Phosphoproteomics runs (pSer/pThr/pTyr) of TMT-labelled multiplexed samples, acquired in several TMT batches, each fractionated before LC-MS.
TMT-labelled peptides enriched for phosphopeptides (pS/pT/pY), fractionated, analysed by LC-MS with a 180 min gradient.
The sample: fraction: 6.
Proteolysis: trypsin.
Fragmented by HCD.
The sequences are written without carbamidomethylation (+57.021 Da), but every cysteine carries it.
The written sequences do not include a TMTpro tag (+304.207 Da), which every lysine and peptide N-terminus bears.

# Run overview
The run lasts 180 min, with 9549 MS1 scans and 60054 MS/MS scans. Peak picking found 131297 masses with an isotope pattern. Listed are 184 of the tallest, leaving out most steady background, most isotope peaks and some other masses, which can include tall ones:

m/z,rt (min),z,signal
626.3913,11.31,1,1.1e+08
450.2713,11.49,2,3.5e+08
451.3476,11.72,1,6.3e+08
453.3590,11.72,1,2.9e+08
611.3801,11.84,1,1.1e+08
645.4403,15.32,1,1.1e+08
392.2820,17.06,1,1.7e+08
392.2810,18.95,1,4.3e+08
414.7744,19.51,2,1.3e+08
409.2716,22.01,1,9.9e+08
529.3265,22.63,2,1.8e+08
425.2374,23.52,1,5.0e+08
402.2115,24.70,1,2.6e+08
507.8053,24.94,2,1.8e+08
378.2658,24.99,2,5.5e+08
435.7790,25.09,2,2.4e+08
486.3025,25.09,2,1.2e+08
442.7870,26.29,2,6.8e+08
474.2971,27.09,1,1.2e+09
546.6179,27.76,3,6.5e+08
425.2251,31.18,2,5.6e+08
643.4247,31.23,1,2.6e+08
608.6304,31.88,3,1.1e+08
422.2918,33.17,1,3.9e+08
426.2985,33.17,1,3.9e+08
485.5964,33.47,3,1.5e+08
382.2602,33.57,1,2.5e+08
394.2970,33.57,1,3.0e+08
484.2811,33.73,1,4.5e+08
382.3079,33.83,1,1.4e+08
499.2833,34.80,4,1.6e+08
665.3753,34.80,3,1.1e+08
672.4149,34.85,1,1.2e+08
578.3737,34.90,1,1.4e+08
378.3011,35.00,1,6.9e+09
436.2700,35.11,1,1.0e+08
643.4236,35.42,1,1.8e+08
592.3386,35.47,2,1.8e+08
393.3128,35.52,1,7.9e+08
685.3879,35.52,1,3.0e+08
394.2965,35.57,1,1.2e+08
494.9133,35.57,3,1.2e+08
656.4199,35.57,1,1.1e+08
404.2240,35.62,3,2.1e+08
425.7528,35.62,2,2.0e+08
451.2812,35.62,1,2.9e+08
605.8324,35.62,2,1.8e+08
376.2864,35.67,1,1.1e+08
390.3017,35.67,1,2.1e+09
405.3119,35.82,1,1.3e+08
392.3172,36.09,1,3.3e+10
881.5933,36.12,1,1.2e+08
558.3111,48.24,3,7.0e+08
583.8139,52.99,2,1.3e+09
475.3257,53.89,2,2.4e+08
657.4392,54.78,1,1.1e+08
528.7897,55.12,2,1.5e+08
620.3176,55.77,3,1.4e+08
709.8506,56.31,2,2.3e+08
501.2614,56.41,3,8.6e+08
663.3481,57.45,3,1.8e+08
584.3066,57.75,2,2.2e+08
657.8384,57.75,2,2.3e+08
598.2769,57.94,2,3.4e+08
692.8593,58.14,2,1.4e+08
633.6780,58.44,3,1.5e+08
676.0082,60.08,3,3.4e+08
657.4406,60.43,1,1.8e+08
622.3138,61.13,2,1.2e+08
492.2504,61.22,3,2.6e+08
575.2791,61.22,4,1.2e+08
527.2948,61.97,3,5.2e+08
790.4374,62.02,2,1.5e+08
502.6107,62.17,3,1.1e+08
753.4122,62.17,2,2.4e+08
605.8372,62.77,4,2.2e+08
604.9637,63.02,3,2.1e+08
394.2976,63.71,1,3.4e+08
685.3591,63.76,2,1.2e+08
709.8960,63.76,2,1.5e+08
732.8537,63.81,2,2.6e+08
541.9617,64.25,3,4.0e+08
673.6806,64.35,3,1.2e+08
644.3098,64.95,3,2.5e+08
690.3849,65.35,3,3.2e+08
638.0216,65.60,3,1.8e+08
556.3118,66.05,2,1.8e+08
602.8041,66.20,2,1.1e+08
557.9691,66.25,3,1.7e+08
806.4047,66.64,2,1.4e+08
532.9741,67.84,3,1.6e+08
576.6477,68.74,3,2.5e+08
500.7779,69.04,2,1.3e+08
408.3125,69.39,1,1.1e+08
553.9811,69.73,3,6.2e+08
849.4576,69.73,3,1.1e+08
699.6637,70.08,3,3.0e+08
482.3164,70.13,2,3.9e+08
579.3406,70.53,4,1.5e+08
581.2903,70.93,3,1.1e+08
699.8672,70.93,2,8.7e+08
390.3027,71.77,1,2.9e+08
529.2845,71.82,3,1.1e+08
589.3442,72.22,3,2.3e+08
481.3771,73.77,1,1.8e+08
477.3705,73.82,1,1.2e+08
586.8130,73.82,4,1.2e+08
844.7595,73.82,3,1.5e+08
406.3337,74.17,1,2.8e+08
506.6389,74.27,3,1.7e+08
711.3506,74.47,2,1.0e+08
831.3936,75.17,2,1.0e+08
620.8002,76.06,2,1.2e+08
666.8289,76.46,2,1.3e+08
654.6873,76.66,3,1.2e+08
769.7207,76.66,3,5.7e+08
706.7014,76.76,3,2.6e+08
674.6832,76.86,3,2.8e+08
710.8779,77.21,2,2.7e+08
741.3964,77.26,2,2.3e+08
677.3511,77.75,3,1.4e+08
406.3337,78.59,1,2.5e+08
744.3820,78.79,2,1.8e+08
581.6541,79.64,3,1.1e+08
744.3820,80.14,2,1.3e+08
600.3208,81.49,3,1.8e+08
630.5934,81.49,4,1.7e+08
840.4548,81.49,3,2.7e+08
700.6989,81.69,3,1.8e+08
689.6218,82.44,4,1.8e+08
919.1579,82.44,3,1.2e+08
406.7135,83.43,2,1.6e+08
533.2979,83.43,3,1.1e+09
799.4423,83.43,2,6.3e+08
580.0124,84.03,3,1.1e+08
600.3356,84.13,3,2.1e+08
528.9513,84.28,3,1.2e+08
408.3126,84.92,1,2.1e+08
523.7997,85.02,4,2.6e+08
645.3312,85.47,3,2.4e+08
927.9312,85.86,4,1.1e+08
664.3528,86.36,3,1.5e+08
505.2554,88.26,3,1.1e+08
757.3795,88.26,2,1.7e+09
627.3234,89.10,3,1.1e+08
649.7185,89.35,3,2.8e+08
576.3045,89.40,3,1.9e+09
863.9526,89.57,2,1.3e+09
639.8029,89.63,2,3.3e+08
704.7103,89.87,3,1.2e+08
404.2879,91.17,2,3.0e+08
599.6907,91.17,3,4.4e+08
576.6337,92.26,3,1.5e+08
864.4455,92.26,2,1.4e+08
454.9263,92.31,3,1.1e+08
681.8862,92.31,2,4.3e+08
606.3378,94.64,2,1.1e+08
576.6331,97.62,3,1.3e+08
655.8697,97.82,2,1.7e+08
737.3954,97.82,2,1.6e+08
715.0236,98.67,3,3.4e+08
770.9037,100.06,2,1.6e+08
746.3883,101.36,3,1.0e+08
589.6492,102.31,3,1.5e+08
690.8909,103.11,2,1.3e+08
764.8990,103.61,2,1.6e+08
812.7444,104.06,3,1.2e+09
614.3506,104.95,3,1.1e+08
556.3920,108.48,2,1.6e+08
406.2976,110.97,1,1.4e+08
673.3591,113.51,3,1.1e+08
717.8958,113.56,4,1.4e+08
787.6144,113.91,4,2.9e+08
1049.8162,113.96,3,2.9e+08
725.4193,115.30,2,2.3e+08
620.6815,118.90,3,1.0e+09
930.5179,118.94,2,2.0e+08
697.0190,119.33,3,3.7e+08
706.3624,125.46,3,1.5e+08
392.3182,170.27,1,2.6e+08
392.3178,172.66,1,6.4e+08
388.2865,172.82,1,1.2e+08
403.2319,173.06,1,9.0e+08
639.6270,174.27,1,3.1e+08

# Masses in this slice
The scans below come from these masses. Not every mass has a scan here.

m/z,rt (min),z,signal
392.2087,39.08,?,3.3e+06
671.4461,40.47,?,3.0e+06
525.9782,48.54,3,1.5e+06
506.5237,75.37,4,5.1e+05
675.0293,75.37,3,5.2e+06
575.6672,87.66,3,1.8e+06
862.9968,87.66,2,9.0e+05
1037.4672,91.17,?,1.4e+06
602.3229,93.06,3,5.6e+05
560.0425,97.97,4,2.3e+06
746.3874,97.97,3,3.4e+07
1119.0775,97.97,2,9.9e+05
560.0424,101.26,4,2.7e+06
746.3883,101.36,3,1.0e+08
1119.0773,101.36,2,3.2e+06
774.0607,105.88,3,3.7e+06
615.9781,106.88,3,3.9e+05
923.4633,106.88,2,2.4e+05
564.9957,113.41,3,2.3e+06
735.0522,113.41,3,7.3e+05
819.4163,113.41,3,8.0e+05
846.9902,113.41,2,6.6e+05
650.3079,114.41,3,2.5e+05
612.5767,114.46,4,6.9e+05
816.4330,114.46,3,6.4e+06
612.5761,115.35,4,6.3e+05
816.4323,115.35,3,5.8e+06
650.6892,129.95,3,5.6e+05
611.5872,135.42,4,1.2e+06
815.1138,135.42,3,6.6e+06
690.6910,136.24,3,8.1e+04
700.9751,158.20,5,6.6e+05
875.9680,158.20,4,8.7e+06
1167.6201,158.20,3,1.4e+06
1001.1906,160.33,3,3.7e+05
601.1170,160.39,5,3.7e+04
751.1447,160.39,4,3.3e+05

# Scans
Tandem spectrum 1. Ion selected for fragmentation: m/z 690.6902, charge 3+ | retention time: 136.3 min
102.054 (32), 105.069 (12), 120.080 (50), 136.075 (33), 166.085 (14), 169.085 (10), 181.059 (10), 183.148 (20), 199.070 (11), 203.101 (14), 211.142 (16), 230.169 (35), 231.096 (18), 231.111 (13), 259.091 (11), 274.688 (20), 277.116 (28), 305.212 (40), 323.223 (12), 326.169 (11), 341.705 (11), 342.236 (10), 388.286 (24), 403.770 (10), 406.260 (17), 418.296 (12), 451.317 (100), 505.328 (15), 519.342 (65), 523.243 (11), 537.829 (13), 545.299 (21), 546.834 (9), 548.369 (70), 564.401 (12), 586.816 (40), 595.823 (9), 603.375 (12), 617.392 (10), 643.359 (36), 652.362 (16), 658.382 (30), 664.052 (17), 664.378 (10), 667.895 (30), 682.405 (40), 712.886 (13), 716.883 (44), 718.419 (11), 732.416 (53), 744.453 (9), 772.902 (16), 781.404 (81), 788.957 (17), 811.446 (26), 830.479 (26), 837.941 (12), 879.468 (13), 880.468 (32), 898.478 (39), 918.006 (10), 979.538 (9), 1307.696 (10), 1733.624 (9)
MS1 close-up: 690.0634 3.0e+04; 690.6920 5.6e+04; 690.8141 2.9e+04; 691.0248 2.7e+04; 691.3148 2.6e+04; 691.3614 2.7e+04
Peak identities:
y1 166.085
b5++ 545.299
b6++ 595.823
b7++ 652.362
b8++ 716.883
b9++ 781.404
b10++ 837.941
y2-H2O 277.116
b2-H3PO4++ 403.770
b6-H3PO4++ 546.834
b6-H2O++ 586.816
b7-H3PO4++ 603.375
b7-H2O++ 643.359
b8-H3PO4++ 667.895
b9-H3PO4++ 732.416
b10-H3PO4++ 788.957
b11-H2O++ 879.468
E immonium 102.054
F immonium 120.080
tag ion 305.212
First choice: KS(ph)GGATIEELTEF (0.95)

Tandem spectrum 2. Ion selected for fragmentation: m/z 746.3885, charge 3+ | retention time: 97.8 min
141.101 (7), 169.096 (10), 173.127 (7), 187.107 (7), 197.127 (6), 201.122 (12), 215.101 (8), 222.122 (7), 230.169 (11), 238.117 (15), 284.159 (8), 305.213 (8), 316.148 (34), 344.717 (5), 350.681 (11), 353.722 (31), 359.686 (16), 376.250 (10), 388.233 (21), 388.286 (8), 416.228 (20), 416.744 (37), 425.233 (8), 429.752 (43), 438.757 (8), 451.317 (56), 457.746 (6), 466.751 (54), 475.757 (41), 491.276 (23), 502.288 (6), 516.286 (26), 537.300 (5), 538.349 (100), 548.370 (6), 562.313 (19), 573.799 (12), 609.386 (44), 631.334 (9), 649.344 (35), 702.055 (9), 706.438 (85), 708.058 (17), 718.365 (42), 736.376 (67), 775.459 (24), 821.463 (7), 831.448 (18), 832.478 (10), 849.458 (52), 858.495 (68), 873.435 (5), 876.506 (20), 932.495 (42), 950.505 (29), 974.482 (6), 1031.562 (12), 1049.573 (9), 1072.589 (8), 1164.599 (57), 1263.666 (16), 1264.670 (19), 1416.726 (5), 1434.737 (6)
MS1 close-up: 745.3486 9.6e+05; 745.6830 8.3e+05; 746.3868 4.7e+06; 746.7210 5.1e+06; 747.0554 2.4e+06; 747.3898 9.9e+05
Peak identities:
y1 451.317
y2 538.349
y3 609.386
y4 706.438
y4++ 353.722
y5 873.435
y6 974.482
b1 376.250
b2 491.276
b3 562.313
b4 649.344
b5 736.376
b6 849.458
b7 950.505
b8 1049.573
b9 1164.599
b10 1263.666
y4-H2O++ 344.717
y5-H3PO4 775.459
y5-H3PO4++ 388.233
y6-H3PO4 876.506
y6-H3PO4++ 438.757
b4-H2O 631.334
b5-H2O 718.365
b6-H2O 831.448
b7-H2O 932.495
b8-H2O 1031.562
a6 821.463
int(PA-CO) 141.101
int(PA) 169.096
int(SL-CO) 173.127
int(VD-CO) 187.107
int(SL) 201.122
int(VD) 215.101
int(TVD) 316.148
tag ion 305.213
b10 13C 1264.670
First choice: ADASSLTVDVTS(ph)PASK (0.99)

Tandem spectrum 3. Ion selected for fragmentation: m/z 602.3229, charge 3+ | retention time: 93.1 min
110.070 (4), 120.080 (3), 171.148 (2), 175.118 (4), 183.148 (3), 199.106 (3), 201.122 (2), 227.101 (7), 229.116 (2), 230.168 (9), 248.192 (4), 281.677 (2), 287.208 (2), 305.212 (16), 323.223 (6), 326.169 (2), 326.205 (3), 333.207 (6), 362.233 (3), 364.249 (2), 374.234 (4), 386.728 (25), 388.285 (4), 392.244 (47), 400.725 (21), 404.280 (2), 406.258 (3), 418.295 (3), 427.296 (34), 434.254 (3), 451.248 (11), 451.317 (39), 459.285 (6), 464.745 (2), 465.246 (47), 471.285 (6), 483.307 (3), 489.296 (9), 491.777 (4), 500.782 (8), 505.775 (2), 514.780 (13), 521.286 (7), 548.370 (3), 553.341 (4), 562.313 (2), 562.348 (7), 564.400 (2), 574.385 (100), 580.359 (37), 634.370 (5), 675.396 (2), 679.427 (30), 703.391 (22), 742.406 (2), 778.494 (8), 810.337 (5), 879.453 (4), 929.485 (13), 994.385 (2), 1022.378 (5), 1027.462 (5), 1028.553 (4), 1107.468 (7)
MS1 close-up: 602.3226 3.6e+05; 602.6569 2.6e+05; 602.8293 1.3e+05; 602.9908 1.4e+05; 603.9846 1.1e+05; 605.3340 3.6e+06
Peak identities:
y1 451.317
y2 580.359
y3 679.427
y4 778.494
b1 392.244
b2 521.286
b3 634.370
b6 1027.462
y2-H2O 562.348
y2-H2O++ 281.677
b4-H3PO4 703.391
b6-H3PO4 929.485
b7-H3PO4 1028.553
a1 364.249
int(PEV) 326.169
tag ion 305.212
First choice: SELS(ph)PEVVEK (0.99)

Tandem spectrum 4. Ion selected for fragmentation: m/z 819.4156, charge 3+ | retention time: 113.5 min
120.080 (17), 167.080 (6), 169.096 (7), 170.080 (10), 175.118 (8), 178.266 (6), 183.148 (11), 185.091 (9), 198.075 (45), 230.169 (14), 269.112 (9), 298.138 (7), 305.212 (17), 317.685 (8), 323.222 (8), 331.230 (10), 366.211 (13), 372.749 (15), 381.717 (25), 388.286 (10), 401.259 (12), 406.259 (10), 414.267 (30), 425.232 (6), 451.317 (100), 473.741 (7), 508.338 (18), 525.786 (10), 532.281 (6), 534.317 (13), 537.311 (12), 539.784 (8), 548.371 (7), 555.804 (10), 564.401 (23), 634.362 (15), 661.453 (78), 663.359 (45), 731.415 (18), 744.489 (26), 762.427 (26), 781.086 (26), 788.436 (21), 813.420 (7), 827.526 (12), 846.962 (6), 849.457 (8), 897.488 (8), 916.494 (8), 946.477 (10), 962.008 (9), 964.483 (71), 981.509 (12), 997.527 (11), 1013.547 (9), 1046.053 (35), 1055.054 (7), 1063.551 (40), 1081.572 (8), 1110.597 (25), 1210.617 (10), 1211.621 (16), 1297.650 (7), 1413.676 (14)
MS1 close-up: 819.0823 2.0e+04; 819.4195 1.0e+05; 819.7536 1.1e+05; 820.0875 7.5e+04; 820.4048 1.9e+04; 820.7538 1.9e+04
Peak identities:
y1 451.317
y2 564.401
y3 661.453
y3++ 331.230
b1 406.259
b2 534.317
b3 663.359
b4 762.427
b5 849.457
b6 964.483
b7 1063.551
b8 1210.617
b9 1297.650
y4-H3PO4 744.489
y4-H3PO4++ 372.749
b6-H2O 946.477
F immonium 120.080
tag ion 305.212
First choice: TQEVSDVFSDTTT(ph)PIK (0.98)

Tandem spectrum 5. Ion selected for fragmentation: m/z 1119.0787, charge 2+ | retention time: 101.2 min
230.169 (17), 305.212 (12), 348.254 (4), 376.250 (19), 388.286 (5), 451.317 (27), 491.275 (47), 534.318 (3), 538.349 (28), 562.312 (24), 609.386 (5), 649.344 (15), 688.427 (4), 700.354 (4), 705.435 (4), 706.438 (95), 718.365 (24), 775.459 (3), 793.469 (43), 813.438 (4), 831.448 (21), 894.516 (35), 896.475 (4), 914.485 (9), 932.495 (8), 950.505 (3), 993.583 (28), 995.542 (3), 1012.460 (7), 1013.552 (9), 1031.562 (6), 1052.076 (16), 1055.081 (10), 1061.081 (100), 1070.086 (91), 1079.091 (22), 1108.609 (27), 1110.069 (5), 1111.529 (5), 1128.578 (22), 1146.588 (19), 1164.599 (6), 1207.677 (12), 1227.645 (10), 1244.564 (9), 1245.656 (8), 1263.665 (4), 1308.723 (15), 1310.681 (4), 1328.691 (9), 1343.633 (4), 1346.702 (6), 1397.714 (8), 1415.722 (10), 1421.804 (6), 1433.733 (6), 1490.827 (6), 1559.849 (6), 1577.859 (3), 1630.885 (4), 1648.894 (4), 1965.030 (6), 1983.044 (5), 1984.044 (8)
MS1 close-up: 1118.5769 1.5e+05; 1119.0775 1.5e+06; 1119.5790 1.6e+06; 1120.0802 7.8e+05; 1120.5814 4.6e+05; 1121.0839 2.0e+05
The same neutral mass as scan 2, in a different charge state, but 3 min later. A modification may sit on another residue here, which would move the fragments between the two sites. The peaks in common include that scan's b1, b2, b3, b4, y1, y2, y3 and y4.
Peak identities:
y1 451.317
y2 538.349
y3 609.386
y4 706.438
y5 793.469
y6 894.516
y7 993.583
y8 1108.609
y9 1207.677
y10 1308.723
y11 1421.804
b1 376.250
b2 491.275
b3 562.312
b4 649.344
b9 1244.564
b10 1343.633
y4-H2O 688.427
y5-H2O 775.459
y12-H3PO4 1490.827
y13-H3PO4 1577.859
y14-H3PO4 1648.894
b5-H3PO4 718.365
b6-H3PO4 831.448
b7-H3PO4 932.495
b7-H2O 1012.460
b8-H3PO4 1031.562
b8-H2O 1111.529
b9-H3PO4 1146.588
b10-H3PO4 1245.656
b11-H3PO4 1346.702
b12-H3PO4 1433.733
a1 348.254
a3 534.318
prec-H3PO4++ 1070.086
prec-H2O++ 1110.069
tag ion 305.212
First choice: ADASS(ph)LTVDVTSPASK (0.99)

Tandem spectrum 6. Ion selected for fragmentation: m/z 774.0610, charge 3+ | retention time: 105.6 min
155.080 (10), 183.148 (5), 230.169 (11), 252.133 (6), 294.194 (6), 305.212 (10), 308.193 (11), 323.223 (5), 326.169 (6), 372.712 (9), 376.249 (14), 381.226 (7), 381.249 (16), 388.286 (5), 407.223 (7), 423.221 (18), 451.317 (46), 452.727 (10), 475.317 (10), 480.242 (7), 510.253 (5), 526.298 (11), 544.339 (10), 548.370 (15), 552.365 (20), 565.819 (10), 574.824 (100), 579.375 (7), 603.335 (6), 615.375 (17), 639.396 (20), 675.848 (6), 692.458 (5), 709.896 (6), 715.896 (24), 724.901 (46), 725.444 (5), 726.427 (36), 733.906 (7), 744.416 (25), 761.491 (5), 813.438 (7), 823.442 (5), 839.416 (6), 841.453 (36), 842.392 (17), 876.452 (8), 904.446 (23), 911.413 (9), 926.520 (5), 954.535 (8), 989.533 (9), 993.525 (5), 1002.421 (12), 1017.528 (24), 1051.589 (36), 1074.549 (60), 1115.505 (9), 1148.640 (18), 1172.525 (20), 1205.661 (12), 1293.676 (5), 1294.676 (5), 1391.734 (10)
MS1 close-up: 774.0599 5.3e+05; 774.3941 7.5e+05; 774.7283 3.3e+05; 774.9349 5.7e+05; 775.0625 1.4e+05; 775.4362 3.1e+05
Peak identities:
y1 451.317
y2 552.365
y3 639.396
y4 726.427
y5 841.453
y6 954.535
y7 1051.589
y7++ 526.298
y8 1148.640
y8++ 574.824
y9 1205.661
y9++ 603.335
b1 376.249
b2 475.317
b5 842.392
b6 1002.421
b7 1115.505
b8 1172.525
y5-H2O 823.442
y8-H2O++ 565.819
b3-H3PO4 544.339
b4-H3PO4 615.375
b5-H3PO4 744.416
b6-H3PO4 904.446
b7-H3PO4 1017.528
b8-H3PO4 1074.549
int(GP) 155.080
int(GPP) 252.133
int(PPL) 308.193
int(PLD) 326.169
int(PPLD) 423.221
int(PPLDS) 510.253
tag ion 305.212
First choice: AVS(ph)AECLGPPLDSSTK (0.99)

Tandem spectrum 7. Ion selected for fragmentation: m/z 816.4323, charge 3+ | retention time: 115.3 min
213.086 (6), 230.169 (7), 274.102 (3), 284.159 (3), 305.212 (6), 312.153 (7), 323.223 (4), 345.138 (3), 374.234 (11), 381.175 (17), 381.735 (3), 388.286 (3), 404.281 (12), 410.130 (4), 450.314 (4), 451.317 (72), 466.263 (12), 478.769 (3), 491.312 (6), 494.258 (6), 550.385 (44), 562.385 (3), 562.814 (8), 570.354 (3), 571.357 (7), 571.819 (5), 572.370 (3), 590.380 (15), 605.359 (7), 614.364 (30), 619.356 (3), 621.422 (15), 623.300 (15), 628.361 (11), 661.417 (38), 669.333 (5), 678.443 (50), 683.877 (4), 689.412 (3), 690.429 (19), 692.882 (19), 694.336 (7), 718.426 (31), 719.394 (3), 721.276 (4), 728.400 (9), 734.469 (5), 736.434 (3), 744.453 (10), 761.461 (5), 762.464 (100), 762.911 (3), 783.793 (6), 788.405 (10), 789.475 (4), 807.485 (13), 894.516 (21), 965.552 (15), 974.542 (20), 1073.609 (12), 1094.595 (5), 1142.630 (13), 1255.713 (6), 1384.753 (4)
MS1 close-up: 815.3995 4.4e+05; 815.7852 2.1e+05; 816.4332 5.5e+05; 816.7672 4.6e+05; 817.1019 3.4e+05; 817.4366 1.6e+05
Peak identities:
y1 451.317
y2 550.385
y3 621.422
y4 678.443
y5 807.485
y6 894.516
y7 965.552
y8 1094.595
b1 404.281
b2 491.312
b3 590.380
b4 661.417
b5 762.464
b7 974.542
b8 1073.609
y5-H2O 789.475
b3-H2O 572.370
b5-H2O 744.453
b9-H3PO4 1142.630
b10-H3PO4 1255.713
b11-H3PO4 1384.753
a3 562.385
a5 734.469
int(PD) 213.086
int(SEG) 274.102
int(PDV) 312.153
int(ASEG) 345.138
int(S(ph)LE) 410.130
int(PDVS(ph)LE) 721.276
tag ion 305.212
First choice: VSVATPDVS(ph)LEASEGAVK (0.99)

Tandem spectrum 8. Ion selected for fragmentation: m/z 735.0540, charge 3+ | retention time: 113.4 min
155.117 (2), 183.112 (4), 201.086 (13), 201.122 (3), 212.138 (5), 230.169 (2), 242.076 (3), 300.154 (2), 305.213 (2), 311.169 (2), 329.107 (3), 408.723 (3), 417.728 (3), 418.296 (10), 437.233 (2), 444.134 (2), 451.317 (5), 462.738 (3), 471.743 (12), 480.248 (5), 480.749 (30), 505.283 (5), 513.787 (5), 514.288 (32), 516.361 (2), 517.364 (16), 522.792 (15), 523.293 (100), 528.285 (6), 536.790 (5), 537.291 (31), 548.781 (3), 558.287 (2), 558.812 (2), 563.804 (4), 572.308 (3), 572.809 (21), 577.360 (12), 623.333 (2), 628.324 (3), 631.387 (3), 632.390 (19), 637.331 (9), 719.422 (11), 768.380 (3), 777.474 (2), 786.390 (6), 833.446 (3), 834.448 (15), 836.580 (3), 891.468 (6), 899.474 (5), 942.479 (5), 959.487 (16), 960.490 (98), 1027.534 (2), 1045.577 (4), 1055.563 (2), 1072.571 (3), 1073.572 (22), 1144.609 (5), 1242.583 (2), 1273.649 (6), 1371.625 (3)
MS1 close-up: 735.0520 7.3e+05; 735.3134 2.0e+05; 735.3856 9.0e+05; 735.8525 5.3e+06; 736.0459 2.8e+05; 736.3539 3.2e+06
Peak identities:
y1 451.317
b5 786.390
b6 899.474
b7 1027.534
y3-H3PO4 577.360
y5-H3PO4 777.474
y6-NH3 959.487
y6-NH3++ 480.248
y7-NH3 1072.571
y7-NH3++ 536.790
b2-H2O 537.291
b5-H2O 768.380
tag ion 305.213
First choice: SYSGSIQSLTSIGS(ph)K (0.60); or SYSGSIQSLTS(ph)IGSK (0.10); or SYSGSIQS(ph)LTSIGSK (0.10)
Same sequence; the site is what is uncertain.

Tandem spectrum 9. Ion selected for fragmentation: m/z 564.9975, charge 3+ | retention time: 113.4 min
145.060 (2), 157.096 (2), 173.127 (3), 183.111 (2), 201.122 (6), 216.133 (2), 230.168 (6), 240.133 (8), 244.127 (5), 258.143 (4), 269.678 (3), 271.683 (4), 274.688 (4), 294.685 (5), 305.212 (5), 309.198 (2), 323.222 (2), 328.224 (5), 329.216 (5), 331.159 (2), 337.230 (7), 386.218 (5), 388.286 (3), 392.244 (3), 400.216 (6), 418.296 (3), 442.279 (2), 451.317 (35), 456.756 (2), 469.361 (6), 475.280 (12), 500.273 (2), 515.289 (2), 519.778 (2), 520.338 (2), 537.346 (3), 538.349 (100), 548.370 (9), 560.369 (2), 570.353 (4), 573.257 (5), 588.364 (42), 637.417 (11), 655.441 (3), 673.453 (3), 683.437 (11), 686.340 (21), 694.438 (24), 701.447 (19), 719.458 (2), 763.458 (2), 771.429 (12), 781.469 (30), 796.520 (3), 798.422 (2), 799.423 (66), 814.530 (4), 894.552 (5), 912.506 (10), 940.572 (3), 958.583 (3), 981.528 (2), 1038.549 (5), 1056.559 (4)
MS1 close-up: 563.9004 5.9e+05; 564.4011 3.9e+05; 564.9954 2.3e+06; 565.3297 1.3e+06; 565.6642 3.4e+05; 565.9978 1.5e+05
Peak identities:
y1 451.317
y2 538.349
y2++ 269.678
y3 637.417
y4 694.438
y5 781.469
y6 894.552
b1 392.244
b2 573.257
b3 686.340
b4 799.423
b5 912.506
b7 1056.559
y2-H2O 520.338
y5-H2O 763.458
b2-H3PO4 475.280
b3-H3PO4 588.364
b4-H3PO4 701.447
b5-H3PO4 814.530
b6-H2O 981.528
b7-H3PO4 958.583
b7-H2O 1038.549
a4 771.429
int(SG) 145.060
int(GV) 157.096
int(IS-CO) 173.127
int(IS-H2O) 183.111
int(IS) 201.122
int(ISG-H2O) 240.133
int(SGV) 244.127
int(ISG) 258.143
int(SGVS) 331.159
tag ion 305.212
First choice: ST(ph)LIISGVSK (0.95); or S(ph)TLIISGVSK (0.05)
Same sequence; the site is what is uncertain.

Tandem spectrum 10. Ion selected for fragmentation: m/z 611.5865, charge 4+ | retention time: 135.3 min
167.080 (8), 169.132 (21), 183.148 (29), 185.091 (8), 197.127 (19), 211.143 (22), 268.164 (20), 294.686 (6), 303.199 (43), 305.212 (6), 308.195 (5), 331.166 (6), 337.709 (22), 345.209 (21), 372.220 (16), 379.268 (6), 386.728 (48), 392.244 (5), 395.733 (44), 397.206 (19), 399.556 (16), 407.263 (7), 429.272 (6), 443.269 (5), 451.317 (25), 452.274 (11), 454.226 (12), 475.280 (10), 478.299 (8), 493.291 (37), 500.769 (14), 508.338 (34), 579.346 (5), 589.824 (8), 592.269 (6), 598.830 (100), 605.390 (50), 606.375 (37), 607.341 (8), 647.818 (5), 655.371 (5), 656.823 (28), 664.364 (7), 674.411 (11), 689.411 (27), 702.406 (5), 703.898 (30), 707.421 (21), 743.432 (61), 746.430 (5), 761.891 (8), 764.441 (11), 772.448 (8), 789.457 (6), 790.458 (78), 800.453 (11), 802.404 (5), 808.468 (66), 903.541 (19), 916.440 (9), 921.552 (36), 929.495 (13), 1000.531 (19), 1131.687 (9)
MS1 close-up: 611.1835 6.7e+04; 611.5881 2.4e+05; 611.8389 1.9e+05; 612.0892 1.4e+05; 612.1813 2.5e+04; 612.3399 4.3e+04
Peak identities:
y1 451.317
y2 508.338
y3 605.390
y3++ 303.199
y6 916.440
y10++ 656.823
y12++ 761.891
b1 392.244
b2 493.291
b3 606.375
b4 707.421
b5 808.468
b6 921.552
b8 1131.687
y3-NH3++ 294.686
y4-H3PO4 674.411
y4-H3PO4++ 337.709
y10-H2O++ 647.818
b2-H2O 475.280
b4-H2O 689.411
b5-H2O 790.458
b6-H2O 903.541
int(PV-CO) 169.132
int(LP-CO) 183.148
int(PV) 197.127
int(LP) 211.143
int(PVA) 268.164
int(PLP) 308.195
int(PVAE) 397.206
int(PLPV) 407.263
int(PVAEG) 454.226
int(PLPVA) 478.299
int(PLPVAE) 607.341
tag ion 305.212
First choice: STLTTLPLPVAEGSS(ph)PGK (0.98)

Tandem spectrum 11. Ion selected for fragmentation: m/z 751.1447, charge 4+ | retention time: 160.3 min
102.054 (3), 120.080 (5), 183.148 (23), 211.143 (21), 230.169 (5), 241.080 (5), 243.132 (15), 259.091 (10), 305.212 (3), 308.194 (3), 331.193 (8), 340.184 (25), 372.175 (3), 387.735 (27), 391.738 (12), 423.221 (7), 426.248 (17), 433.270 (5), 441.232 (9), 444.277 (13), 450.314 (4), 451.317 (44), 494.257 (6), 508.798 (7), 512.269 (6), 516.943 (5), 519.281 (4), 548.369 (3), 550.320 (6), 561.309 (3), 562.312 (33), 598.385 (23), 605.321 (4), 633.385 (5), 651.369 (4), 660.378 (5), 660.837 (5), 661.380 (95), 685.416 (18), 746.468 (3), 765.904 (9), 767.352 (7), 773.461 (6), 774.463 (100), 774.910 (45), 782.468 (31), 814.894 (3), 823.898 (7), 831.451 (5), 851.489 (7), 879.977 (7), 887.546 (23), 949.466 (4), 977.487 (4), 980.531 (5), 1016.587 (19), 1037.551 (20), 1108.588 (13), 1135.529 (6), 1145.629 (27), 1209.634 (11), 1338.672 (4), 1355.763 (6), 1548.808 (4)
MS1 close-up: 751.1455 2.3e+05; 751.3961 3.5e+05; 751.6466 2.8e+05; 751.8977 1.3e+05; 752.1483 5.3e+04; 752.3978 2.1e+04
Peak identities:
y1 451.317
y2 598.385
y3 685.416
y4 782.468
y4++ 391.738
y5 949.466
y7 1135.529
y12++ 823.898
y21++++ 660.837
b2 433.270
b3 562.312
b4 661.380
b5 774.463
b6 887.546
b7 1016.587
b8 1145.629
b10 1355.763
y5-H3PO4 851.489
y5-H3PO4++ 426.248
y6-H3PO4 980.531
y7-H3PO4 1037.551
y7-H3PO4++ 519.281
y8-H3PO4 1108.588
y9-H3PO4 1209.634
y9-H3PO4++ 605.321
y10-H3PO4 1338.672
y12-H3PO4 1548.808
y12-H3PO4++ 774.910
y12-H2O++ 814.894
y13-H3PO4++ 831.451
y14-H3PO4++ 879.977
a4 633.385
a5 746.468
int(PL-CO) 183.148
int(PL) 211.143
int(EE-H2O) 241.080
int(LE) 243.132
int(EE) 259.091
int(PLP) 308.194
int(EPL) 340.184
int(LEE) 372.175
int(PLET) 441.232
int(PLETA) 512.269
int(PLPLE) 550.320
int(PLPLET) 651.369
E immonium 102.054
F immonium 120.080
tag ion 305.212
First choice: GAEVLLEEPLPLETAGES(ph)PSFK (0.99)

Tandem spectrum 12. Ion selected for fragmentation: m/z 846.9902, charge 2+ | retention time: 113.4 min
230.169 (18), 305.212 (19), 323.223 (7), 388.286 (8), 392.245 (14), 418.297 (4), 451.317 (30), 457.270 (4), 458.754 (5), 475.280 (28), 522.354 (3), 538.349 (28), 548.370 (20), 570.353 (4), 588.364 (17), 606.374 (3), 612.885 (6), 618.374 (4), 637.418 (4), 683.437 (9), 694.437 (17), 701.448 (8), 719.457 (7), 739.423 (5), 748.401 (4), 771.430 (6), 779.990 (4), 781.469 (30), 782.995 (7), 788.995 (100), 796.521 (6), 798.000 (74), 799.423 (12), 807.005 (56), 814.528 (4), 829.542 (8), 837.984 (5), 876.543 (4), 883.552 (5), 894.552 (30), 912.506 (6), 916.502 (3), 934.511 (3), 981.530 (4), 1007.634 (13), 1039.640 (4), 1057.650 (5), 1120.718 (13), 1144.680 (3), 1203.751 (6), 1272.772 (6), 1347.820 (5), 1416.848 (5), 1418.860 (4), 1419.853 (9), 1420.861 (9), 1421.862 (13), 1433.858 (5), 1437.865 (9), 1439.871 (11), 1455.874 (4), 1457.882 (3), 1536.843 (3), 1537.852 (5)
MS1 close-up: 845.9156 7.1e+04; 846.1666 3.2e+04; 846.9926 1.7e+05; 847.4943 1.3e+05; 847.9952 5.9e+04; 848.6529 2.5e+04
Same neutral mass as scan 9, in a different charge state and at about the same time. The peaks in common include scan 9's b4, b5, y1, y2, y3, y4, y5 and y6.
Peak identities:
y1 451.317
y2 538.349
y3 637.418
y4 694.437
y5 781.469
y6 894.552
y7 1007.634
y8 1120.718
b1 392.245
b4 799.423
b5 912.506
y6-H2O 876.543
y9-H3PO4 1203.751
b2-H3PO4 475.280
b3-H3PO4 588.364
b4-H3PO4 701.448
b5-H3PO4 814.528
b6-H2O 981.530
b8-H3PO4 1057.650
b9-H3PO4 1144.680
a4 771.430
prec-H3PO4++ 798.000
prec-H2O++ 837.984
tag ion 305.212
First choice: ST(ph)LIISGVSK (0.98)

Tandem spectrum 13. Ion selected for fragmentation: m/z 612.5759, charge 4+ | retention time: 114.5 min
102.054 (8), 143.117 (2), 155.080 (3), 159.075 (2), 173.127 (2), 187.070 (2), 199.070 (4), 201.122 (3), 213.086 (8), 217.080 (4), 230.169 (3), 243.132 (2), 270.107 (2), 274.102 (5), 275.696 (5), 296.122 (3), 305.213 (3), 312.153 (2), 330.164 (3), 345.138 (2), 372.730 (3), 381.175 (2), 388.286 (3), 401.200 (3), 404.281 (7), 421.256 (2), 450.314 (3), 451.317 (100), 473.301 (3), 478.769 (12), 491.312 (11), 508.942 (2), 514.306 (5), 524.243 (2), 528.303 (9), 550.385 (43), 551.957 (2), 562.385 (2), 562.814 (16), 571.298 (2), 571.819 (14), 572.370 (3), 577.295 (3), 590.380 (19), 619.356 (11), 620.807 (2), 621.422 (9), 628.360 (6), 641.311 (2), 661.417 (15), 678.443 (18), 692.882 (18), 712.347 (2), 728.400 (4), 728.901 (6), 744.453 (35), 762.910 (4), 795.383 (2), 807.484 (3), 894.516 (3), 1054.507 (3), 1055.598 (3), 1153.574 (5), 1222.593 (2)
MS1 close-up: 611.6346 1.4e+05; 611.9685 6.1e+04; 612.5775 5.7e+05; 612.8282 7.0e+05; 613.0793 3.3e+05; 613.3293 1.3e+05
The same neutral mass as scan 7, at another charge. A modification may sit on another residue here, which would move the fragments between the two sites. Recurring here: that scan's b3, b4, y1, y2, y3, y4, y5 and y6.
Peak identities:
y1 451.317
y2 550.385
y2++ 275.696
y3 621.422
y4 678.443
y5 807.484
y6 894.516
b1 404.281
b2 491.312
b3 590.380
b4 661.417
b7 1054.507
b8 1153.574
b2-H2O 473.301
b3-H2O 572.370
b5-H3PO4 744.453
b8-H3PO4 1055.598
b9-H2O 1222.593
a3 562.385
int(AS) 159.075
int(SL-CO) 173.127
int(EG) 187.070
int(SE-H2O) 199.070
int(SL) 201.122
int(PD) 213.086
int(SE) 217.080
int(LE) 243.132
int(SEG) 274.102
int(PDV) 312.153
int(SLE) 330.164
int(ASEG) 345.138
int(SLEA) 401.200
int(PDVSLE) 641.311
E immonium 102.054
tag ion 305.213
First choice: VSVAT(ph)PDVSLEASEGAVK (0.99)

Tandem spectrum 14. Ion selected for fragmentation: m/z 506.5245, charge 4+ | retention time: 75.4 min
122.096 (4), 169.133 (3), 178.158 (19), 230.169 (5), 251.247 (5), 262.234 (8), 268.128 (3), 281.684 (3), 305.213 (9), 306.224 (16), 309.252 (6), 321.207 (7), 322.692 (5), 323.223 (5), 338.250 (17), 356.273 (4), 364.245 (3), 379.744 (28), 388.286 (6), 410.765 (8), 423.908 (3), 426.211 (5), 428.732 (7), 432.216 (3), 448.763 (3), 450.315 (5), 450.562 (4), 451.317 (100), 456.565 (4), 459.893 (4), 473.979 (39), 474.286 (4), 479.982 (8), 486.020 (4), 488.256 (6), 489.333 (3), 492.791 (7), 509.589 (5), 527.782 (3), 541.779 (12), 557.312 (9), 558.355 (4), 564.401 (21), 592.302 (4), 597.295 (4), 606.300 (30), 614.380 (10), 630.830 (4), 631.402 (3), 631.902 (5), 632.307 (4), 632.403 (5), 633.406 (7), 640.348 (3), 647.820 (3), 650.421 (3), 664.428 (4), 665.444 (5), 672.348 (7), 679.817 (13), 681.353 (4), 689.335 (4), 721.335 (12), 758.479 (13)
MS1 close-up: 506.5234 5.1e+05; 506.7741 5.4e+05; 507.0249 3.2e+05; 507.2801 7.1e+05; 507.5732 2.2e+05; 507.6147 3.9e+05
Peak identities:
y1 451.317
y2 564.401
y3 665.444
b2++ 281.684
b4++ 428.732
b6++ 541.779
b7++ 606.300
b8++ 679.817
b4-H3PO4 758.479
b4-H3PO4++ 379.744
b6-H3PO4++ 492.791
b7-H3PO4++ 557.312
b7-H2O++ 597.295
b8-H3PO4++ 630.830
b9-H3PO4++ 681.353
b9-H2O++ 721.335
tag ion 305.213
First choice: TRIT(ph)PEEM(ox)TLK (0.90); or T(ph)RITPEEM(ox)TLK (0.05)
Same sequence; the site is what is uncertain.

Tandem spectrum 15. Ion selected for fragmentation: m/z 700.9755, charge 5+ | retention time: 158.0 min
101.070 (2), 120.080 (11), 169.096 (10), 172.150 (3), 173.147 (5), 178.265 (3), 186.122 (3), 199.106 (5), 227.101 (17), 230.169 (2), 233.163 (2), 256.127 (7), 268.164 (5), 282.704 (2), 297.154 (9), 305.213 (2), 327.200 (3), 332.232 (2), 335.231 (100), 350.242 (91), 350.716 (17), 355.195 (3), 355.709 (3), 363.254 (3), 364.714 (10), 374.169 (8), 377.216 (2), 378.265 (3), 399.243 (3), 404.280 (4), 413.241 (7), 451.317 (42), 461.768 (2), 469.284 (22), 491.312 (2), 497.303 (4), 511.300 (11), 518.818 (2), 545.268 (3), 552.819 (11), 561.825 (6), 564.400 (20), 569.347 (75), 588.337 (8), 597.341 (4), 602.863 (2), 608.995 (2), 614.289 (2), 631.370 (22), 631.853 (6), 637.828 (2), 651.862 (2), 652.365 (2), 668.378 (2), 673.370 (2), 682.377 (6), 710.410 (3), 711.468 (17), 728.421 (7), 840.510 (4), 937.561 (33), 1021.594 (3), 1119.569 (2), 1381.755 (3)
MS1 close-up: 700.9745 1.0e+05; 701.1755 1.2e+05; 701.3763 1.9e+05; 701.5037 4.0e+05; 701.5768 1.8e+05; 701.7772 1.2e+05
Peak identities:
y1 451.317
y2 564.400
y2++ 282.704
y3 711.468
y4 840.510
y5 937.561
y5++ 469.284
y6++ 518.818
y8++ 602.863
b1 404.280
b2 491.312
b8 1119.569
b4-H3PO4 631.370
b5-H3PO4 728.421
b8-H3PO4 1021.594
b12-H3PO4 1381.755
int(SPA) 256.127
int(PAV) 268.164
int(PAQ) 297.154
int(VSPA) 355.195
int(PEF) 374.169
int(PAQFT) 545.268
Q immonium 101.070
F immonium 120.080
tag ion 305.213
First choice: VSAS(ph)PPPVTASTPAQFTSVSPAVPEFLK (0.85)

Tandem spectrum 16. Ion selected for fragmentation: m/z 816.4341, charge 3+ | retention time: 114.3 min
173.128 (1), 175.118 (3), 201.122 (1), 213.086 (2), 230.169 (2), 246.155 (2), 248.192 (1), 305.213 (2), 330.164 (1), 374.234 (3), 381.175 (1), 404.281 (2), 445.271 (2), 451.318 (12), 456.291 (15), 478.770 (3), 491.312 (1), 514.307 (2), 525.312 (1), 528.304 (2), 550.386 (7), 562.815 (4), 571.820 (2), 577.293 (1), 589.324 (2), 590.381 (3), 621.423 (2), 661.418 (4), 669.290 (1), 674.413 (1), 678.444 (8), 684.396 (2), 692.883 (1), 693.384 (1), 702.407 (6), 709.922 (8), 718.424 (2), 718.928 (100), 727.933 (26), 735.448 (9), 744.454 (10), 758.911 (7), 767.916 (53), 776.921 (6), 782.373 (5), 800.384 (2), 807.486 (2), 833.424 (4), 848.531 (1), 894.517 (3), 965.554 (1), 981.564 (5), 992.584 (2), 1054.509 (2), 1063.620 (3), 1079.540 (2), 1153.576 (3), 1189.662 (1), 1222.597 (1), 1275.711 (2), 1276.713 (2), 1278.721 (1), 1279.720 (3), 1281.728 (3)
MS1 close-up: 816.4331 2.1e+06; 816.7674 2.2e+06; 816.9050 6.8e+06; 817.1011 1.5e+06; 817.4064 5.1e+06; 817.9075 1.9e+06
Same precursor as scan 7. A modification may sit on another residue here, which would move the fragments between the two sites. Recurring here: scan 7's b4, y1, y2, y3, y4, y5, y6 and y7.
Peak identities:
y1 451.318
y2 550.386
y3 621.423
y4 678.444
y5 807.486
y6 894.517
y7 965.554
b1 404.281
b2 491.312
b3 590.381
b4 661.418
b7 1054.509
b8 1153.576
y9-H2O 1189.662
b5-H3PO4 744.454
b9-H2O 1222.597
tag ion 305.213
First choice: VSVAT(ph)PDVSLEASEGAVK (0.98)

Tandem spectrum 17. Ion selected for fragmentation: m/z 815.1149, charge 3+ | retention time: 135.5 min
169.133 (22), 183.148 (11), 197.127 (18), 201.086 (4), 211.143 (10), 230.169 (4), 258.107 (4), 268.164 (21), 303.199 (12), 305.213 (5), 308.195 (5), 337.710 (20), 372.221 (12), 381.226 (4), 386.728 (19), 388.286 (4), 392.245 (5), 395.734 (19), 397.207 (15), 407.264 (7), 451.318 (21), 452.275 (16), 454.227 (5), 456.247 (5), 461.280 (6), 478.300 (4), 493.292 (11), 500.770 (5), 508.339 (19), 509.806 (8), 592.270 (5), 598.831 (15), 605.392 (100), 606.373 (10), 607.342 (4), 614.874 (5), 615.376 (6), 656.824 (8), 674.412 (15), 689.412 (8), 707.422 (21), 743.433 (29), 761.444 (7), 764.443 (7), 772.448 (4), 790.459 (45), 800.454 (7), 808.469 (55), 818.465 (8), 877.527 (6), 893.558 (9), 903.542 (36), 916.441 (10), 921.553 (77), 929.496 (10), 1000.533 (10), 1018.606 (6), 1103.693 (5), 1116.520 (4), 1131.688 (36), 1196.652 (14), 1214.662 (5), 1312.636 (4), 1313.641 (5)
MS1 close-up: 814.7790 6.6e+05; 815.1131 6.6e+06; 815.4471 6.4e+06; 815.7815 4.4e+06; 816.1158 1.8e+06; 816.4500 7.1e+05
The same neutral mass as scan 10, in a different charge state and at about the same time. Shared peaks include scan 10's b6, b8, y1, y2, y3, y3++, y6 and y10++.
Peak identities:
y1 451.318
y2 508.339
y3 605.392
y3++ 303.199
y6 916.441
y8 1116.520
y10 1312.636
y10++ 656.824
b1 392.245
b2 493.292
b3 606.373
b4 707.422
b5 808.469
b6 921.553
b7 1018.606
b8 1131.688
y4-H3PO4 674.412
y4-H3PO4++ 337.710
y5-H3PO4 761.444
y5-H3PO4++ 381.226
y6-H3PO4 818.465
y10-H3PO4 1214.662
b4-H2O 689.412
b5-H2O 790.459
b6-H2O 903.542
a6 893.558
a8 1103.693
int(PV-CO) 169.133
int(LP-CO) 183.148
int(PV) 197.127
int(AE) 201.086
int(LP) 211.143
int(AEG) 258.107
int(PVA) 268.164
int(PLP) 308.195
int(PVAE) 397.207
int(PLPV) 407.264
int(PVAEG) 454.227
int(PLPVA) 478.300
int(PLPVAE) 607.342
tag ion 305.213
y10 13C 1313.641
First choice: STLTTLPLPVAEGSS(ph)PGK (0.98)

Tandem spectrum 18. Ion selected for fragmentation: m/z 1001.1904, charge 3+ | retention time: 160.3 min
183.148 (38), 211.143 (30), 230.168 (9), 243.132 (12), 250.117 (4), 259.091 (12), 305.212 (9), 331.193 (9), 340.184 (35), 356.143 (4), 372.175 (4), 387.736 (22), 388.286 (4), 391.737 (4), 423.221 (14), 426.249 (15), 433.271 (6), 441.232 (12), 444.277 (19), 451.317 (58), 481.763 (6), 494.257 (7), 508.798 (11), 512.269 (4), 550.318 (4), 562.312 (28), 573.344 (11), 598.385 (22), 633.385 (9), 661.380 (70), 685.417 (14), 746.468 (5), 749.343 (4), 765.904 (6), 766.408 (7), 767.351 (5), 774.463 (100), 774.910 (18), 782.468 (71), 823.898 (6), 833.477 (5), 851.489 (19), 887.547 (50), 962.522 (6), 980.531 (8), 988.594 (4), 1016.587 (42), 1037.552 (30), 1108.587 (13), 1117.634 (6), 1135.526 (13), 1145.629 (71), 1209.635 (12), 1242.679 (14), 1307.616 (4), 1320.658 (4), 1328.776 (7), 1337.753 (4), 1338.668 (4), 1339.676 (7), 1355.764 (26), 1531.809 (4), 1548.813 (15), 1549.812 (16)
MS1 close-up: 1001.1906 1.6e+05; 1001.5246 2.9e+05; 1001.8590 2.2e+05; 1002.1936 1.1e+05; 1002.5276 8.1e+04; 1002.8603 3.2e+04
Same neutral mass as scan 11, in a different charge state and at about the same time. Shared peaks include scan 11's b10, y1, y2, y3, y4, y4++, y7 and y12++.
Peak identities:
y1 451.317
y2 598.385
y3 685.417
y4 782.468
y4++ 391.737
y7 1135.526
y9 1307.616
y12++ 823.898
y21++ 1320.658
b2 433.271
b3 562.312
b4 661.380
b5 774.463
b6 887.547
b7 1016.587
b8 1145.629
b9 1242.679
b10 1355.764
y5-H3PO4 851.489
y5-H3PO4++ 426.249
y6-H3PO4 980.531
y7-H3PO4 1037.552
y8-H3PO4 1108.587
y9-H3PO4 1209.635
y10-H3PO4 1338.668
y12-H3PO4 1548.813
y12-H3PO4++ 774.910
b10-H2O 1337.753
a4 633.385
a5 746.468
a7 988.594
a8 1117.634
int(PL-CO) 183.148
int(PL) 211.143
int(LE) 243.132
int(EE) 259.091
int(EPL) 340.184
int(EEP) 356.143
int(LEE) 372.175
int(PLET) 441.232
int(PLETA) 512.269
int(PLPLE) 550.318
tag ion 305.212
y12-H3PO4 13C 1549.812
First choice: GAEVLLEEPLPLETAGES(ph)PSFK (0.99)

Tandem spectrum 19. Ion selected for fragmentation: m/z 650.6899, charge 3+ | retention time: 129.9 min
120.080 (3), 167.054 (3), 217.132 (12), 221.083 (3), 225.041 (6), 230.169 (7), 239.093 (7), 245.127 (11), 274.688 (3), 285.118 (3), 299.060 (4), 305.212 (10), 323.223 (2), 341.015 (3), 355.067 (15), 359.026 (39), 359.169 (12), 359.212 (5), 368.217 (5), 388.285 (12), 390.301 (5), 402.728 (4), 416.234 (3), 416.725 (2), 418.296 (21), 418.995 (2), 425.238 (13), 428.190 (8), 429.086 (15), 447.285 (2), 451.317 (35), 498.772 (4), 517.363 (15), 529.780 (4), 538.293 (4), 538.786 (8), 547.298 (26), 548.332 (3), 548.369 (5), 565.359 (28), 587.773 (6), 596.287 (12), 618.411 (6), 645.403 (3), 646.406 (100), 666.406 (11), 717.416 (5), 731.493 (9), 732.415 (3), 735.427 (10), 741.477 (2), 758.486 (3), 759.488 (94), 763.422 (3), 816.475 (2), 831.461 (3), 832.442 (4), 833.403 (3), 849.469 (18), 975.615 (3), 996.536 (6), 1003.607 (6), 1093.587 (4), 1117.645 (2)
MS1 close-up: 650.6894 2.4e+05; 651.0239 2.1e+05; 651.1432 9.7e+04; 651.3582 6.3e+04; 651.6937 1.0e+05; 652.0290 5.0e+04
Peak identities:
y1 451.317
y2 565.359
y3 666.406
y4 833.403
y7++ 596.287
b1 418.296
b2 517.363
b3 646.406
b4 759.488
b6 1003.607
b7 1117.645
y2-NH3 548.332
y4-H3PO4 735.427
y4-H3PO4++ 368.217
y5-H3PO4 849.469
y5-H3PO4++ 425.238
y6-H3PO4 996.536
y6-H3PO4++ 498.772
y7-H3PO4 1093.587
y7-H3PO4++ 547.298
y7-NH3++ 587.773
b4-H2O 741.477
a1 390.301
a3 618.411
a4 731.493
a6 975.615
int(PF-CO) 217.132
int(PF) 245.127
int(PFN) 359.169
F immonium 120.080
tag ion 305.212
First choice: IVEIPFNS(ph)TNK (0.98)

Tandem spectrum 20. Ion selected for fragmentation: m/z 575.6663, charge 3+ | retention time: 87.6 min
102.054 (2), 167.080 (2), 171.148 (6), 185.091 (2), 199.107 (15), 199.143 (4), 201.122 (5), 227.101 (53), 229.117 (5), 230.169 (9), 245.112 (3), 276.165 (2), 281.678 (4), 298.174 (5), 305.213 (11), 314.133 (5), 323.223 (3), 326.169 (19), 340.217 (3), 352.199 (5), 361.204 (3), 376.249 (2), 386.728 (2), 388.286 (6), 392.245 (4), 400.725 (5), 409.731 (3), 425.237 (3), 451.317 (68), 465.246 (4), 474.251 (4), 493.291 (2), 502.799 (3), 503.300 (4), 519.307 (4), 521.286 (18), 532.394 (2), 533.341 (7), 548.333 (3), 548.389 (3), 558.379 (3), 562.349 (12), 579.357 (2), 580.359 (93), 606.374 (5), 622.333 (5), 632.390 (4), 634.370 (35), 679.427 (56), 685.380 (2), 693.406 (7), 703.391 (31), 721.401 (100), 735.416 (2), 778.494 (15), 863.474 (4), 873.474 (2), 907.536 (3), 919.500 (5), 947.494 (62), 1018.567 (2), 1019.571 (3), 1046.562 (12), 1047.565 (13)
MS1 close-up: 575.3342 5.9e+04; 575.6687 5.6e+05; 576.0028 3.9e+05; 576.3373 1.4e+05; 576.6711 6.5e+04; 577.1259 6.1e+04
Relative to scan 3, this peptide measures about 79.97 Da lighter. Recurring here: scan 3's b1, b2, b3, y1, y2, y3 and y4. Moved by the same mass: scan 3's b6 to 947.494.
Peak identities:
y1 451.317
y2 580.359
y3 679.427
y3++ 340.217
y4 778.494
y5 907.536
y6++ 502.799
b1 392.245
b2 521.286
b3 634.370
b4 721.401
b6 947.494
b7 1046.562
y2-H2O 562.349
y2-H2O++ 281.678
b4-H2O 703.391
a2 493.291
a3 606.374
a4 693.406
a6 919.500
a7 1018.567
int(SP-H2O) 167.080
int(VV-CO) 171.148
int(SP) 185.091
int(PE-CO) 199.107
int(VV) 199.143
int(LS) 201.122
int(PE) 227.101
int(EV) 229.117
int(LSP) 298.174
int(SPE) 314.133
int(PEV) 326.169
int(PEVV) 425.237
E immonium 102.054
tag ion 305.213
b7 13C 1047.565
First choice: SELSPEVVEK (0.99)

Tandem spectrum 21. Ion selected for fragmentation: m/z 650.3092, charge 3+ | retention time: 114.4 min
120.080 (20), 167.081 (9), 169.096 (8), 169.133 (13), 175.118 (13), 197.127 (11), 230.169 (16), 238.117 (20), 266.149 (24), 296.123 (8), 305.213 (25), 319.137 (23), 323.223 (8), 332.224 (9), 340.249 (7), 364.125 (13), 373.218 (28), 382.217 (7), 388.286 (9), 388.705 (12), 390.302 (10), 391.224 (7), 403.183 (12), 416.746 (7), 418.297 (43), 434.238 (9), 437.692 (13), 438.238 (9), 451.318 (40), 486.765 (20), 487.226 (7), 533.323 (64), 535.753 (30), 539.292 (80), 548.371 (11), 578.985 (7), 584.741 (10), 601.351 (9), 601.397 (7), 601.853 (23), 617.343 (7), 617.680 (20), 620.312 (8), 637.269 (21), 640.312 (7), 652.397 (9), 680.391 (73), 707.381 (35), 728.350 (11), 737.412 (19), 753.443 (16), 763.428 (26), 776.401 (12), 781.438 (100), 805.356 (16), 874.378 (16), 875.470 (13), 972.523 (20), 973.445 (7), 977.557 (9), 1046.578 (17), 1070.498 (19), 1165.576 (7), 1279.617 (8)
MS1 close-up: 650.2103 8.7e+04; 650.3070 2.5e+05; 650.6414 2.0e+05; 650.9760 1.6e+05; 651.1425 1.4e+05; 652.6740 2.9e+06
Peak identities:
y1 175.118
y3 373.218
y5 637.269
y5++ 319.137
y7 805.356
y7++ 403.183
y10++ 584.741
b1 418.297
b2 533.323
b3 680.391
b4 781.438
b6 977.557
y5-H3PO4 539.292
y7-H3PO4 707.381
y8-H3PO4 874.378
y8-H3PO4++ 437.692
y9-H3PO4 973.445
y9-H3PO4++ 487.226
y10-H3PO4 1070.498
y10-H3PO4++ 535.753
b4-H2O 763.428
b7-H3PO4 1046.578
a1 390.302
a3 652.397
a4 753.443
int(PA) 169.096
int(PV-CO) 169.133
int(PV) 197.127
int(PAP) 266.149
int(PVS(ph)) 364.125
F immonium 120.080
tag ion 305.213
First choice: IDFTPVS(ph)PAPS(ph)PTR (0.98)

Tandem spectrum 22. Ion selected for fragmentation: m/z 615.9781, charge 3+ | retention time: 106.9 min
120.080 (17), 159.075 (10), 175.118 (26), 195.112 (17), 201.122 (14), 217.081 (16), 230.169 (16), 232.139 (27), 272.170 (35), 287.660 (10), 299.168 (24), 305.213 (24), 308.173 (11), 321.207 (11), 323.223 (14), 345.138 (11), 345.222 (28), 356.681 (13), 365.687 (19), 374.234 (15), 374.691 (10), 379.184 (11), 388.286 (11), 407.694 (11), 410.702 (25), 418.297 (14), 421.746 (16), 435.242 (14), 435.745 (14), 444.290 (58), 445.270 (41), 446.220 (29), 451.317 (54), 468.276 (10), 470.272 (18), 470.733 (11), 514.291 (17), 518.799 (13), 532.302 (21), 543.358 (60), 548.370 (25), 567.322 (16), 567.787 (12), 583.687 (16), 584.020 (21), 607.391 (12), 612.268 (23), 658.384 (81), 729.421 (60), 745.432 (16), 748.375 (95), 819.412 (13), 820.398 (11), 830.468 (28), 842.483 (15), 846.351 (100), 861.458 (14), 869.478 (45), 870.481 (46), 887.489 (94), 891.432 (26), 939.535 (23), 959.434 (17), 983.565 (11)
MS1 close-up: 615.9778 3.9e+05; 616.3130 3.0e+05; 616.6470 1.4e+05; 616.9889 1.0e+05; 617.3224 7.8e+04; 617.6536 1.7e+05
Peak identities:
y1 175.118
y2 232.139
y3 345.222
y4 444.290
y5 543.358
y6 658.384
y7 729.421
y8 830.468
y9 887.489
b5 846.351
b6 959.434
y9-H2O 869.478
y9-H2O++ 435.242
b2-H3PO4 445.270
b3-H3PO4 532.302
b3-H2O 612.268
b5-H3PO4 748.375
b6-H3PO4 861.458
int(AS) 159.075
int(TD) 217.081
int(GTAD) 345.138
tag ion 305.213
y9-H2O++ 13C 435.745
y9-H2O 13C 870.481
First choice: S(ph)ASTDLGTADVVLGR (0.95)

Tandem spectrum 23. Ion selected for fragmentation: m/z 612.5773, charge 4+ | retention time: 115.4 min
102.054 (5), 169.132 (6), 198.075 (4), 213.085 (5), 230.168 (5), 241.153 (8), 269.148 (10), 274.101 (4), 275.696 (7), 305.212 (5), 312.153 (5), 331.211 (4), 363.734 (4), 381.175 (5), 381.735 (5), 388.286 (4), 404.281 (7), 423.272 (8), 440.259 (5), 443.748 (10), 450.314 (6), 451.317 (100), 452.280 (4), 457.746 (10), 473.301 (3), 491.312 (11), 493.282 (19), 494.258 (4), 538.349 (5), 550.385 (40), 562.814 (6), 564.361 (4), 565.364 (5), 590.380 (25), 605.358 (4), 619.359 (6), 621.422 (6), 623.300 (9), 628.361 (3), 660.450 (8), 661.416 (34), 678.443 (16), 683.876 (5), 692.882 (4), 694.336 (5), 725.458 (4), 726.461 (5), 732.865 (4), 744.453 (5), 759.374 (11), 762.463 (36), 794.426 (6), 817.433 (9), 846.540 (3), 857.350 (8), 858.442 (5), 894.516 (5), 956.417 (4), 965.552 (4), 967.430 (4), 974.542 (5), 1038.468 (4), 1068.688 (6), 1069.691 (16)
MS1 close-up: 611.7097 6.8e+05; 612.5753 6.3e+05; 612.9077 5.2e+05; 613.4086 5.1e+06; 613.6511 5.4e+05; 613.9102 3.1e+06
The same neutral mass as scan 16, at another charge. A modification may sit on another residue here, which would move the fragments between the two sites. Recurring here: that scan's b3, b4, y1, y2, y3, y4, y6 and y7.
Peak identities:
y1 451.317
y2 550.385
y2++ 275.696
y3 621.422
y4 678.443
y6 894.516
y7 965.552
b1 404.281
b2 491.312
b3 590.380
b4 661.416
b5 762.463
b7 974.542
y4-NH3++ 331.211
y13-H3PO4++ 794.426
b2-H2O 473.301
b5-H2O 744.453
int(PD) 213.085
int(SEG) 274.101
int(PDV) 312.153
E immonium 102.054
tag ion 305.212
First choice: VSVATPDVS(ph)LEASEGAVK (0.99)

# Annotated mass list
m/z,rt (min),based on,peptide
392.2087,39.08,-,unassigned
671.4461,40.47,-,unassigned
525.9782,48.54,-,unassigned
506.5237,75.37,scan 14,TRIT(ph)PEEM(ox)TLK (site uncertain)
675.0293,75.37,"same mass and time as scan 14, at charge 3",TRIT(ph)PEEM(ox)TLK (site uncertain)
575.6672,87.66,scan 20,SELSPEVVEK
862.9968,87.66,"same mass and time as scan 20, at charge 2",SELSPEVVEK
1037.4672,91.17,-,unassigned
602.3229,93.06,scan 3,SELS(ph)PEVVEK
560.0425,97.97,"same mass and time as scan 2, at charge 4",ADASSLTVDVTS(ph)PASK
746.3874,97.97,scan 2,ADASSLTVDVTS(ph)PASK
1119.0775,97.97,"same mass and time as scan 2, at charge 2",ADASSLTVDVTS(ph)PASK
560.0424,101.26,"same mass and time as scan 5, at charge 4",ADASS(ph)LTVDVTSPASK
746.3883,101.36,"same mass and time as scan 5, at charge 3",ADASS(ph)LTVDVTSPASK
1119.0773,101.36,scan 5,ADASS(ph)LTVDVTSPASK
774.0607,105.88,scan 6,AVS(ph)AECLGPPLDSSTK
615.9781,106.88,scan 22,S(ph)ASTDLGTADVVLGR
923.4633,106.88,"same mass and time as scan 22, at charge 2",S(ph)ASTDLGTADVVLGR
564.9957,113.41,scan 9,ST(ph)LIISGVSK (site uncertain)
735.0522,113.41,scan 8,SYSGSIQSLTSIGS(ph)K (uncertain)
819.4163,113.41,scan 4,TQEVSDVFSDTTT(ph)PIK
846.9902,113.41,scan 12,ST(ph)LIISGVSK
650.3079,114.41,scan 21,IDFTPVS(ph)PAPS(ph)PTR
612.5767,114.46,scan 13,VSVAT(ph)PDVSLEASEGAVK
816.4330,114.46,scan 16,VSVAT(ph)PDVSLEASEGAVK
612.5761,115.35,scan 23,VSVATPDVS(ph)LEASEGAVK
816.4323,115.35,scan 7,VSVATPDVS(ph)LEASEGAVK
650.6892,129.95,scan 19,IVEIPFNS(ph)TNK
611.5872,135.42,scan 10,STLTTLPLPVAEGSS(ph)PGK
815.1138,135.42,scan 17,STLTTLPLPVAEGSS(ph)PGK
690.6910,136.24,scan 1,KS(ph)GGATIEELTEF
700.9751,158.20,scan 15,VSAS(ph)PPPVTASTPAQFTSVSPAVPEFLK
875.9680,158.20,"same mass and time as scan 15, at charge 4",VSAS(ph)PPPVTASTPAQFTSVSPAVPEFLK
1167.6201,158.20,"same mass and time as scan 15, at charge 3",VSAS(ph)PPPVTASTPAQFTSVSPAVPEFLK
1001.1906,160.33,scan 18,GAEVLLEEPLPLETAGES(ph)PSFK
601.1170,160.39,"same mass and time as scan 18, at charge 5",GAEVLLEEPLPLETAGES(ph)PSFK
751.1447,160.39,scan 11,GAEVLLEEPLPLETAGES(ph)PSFK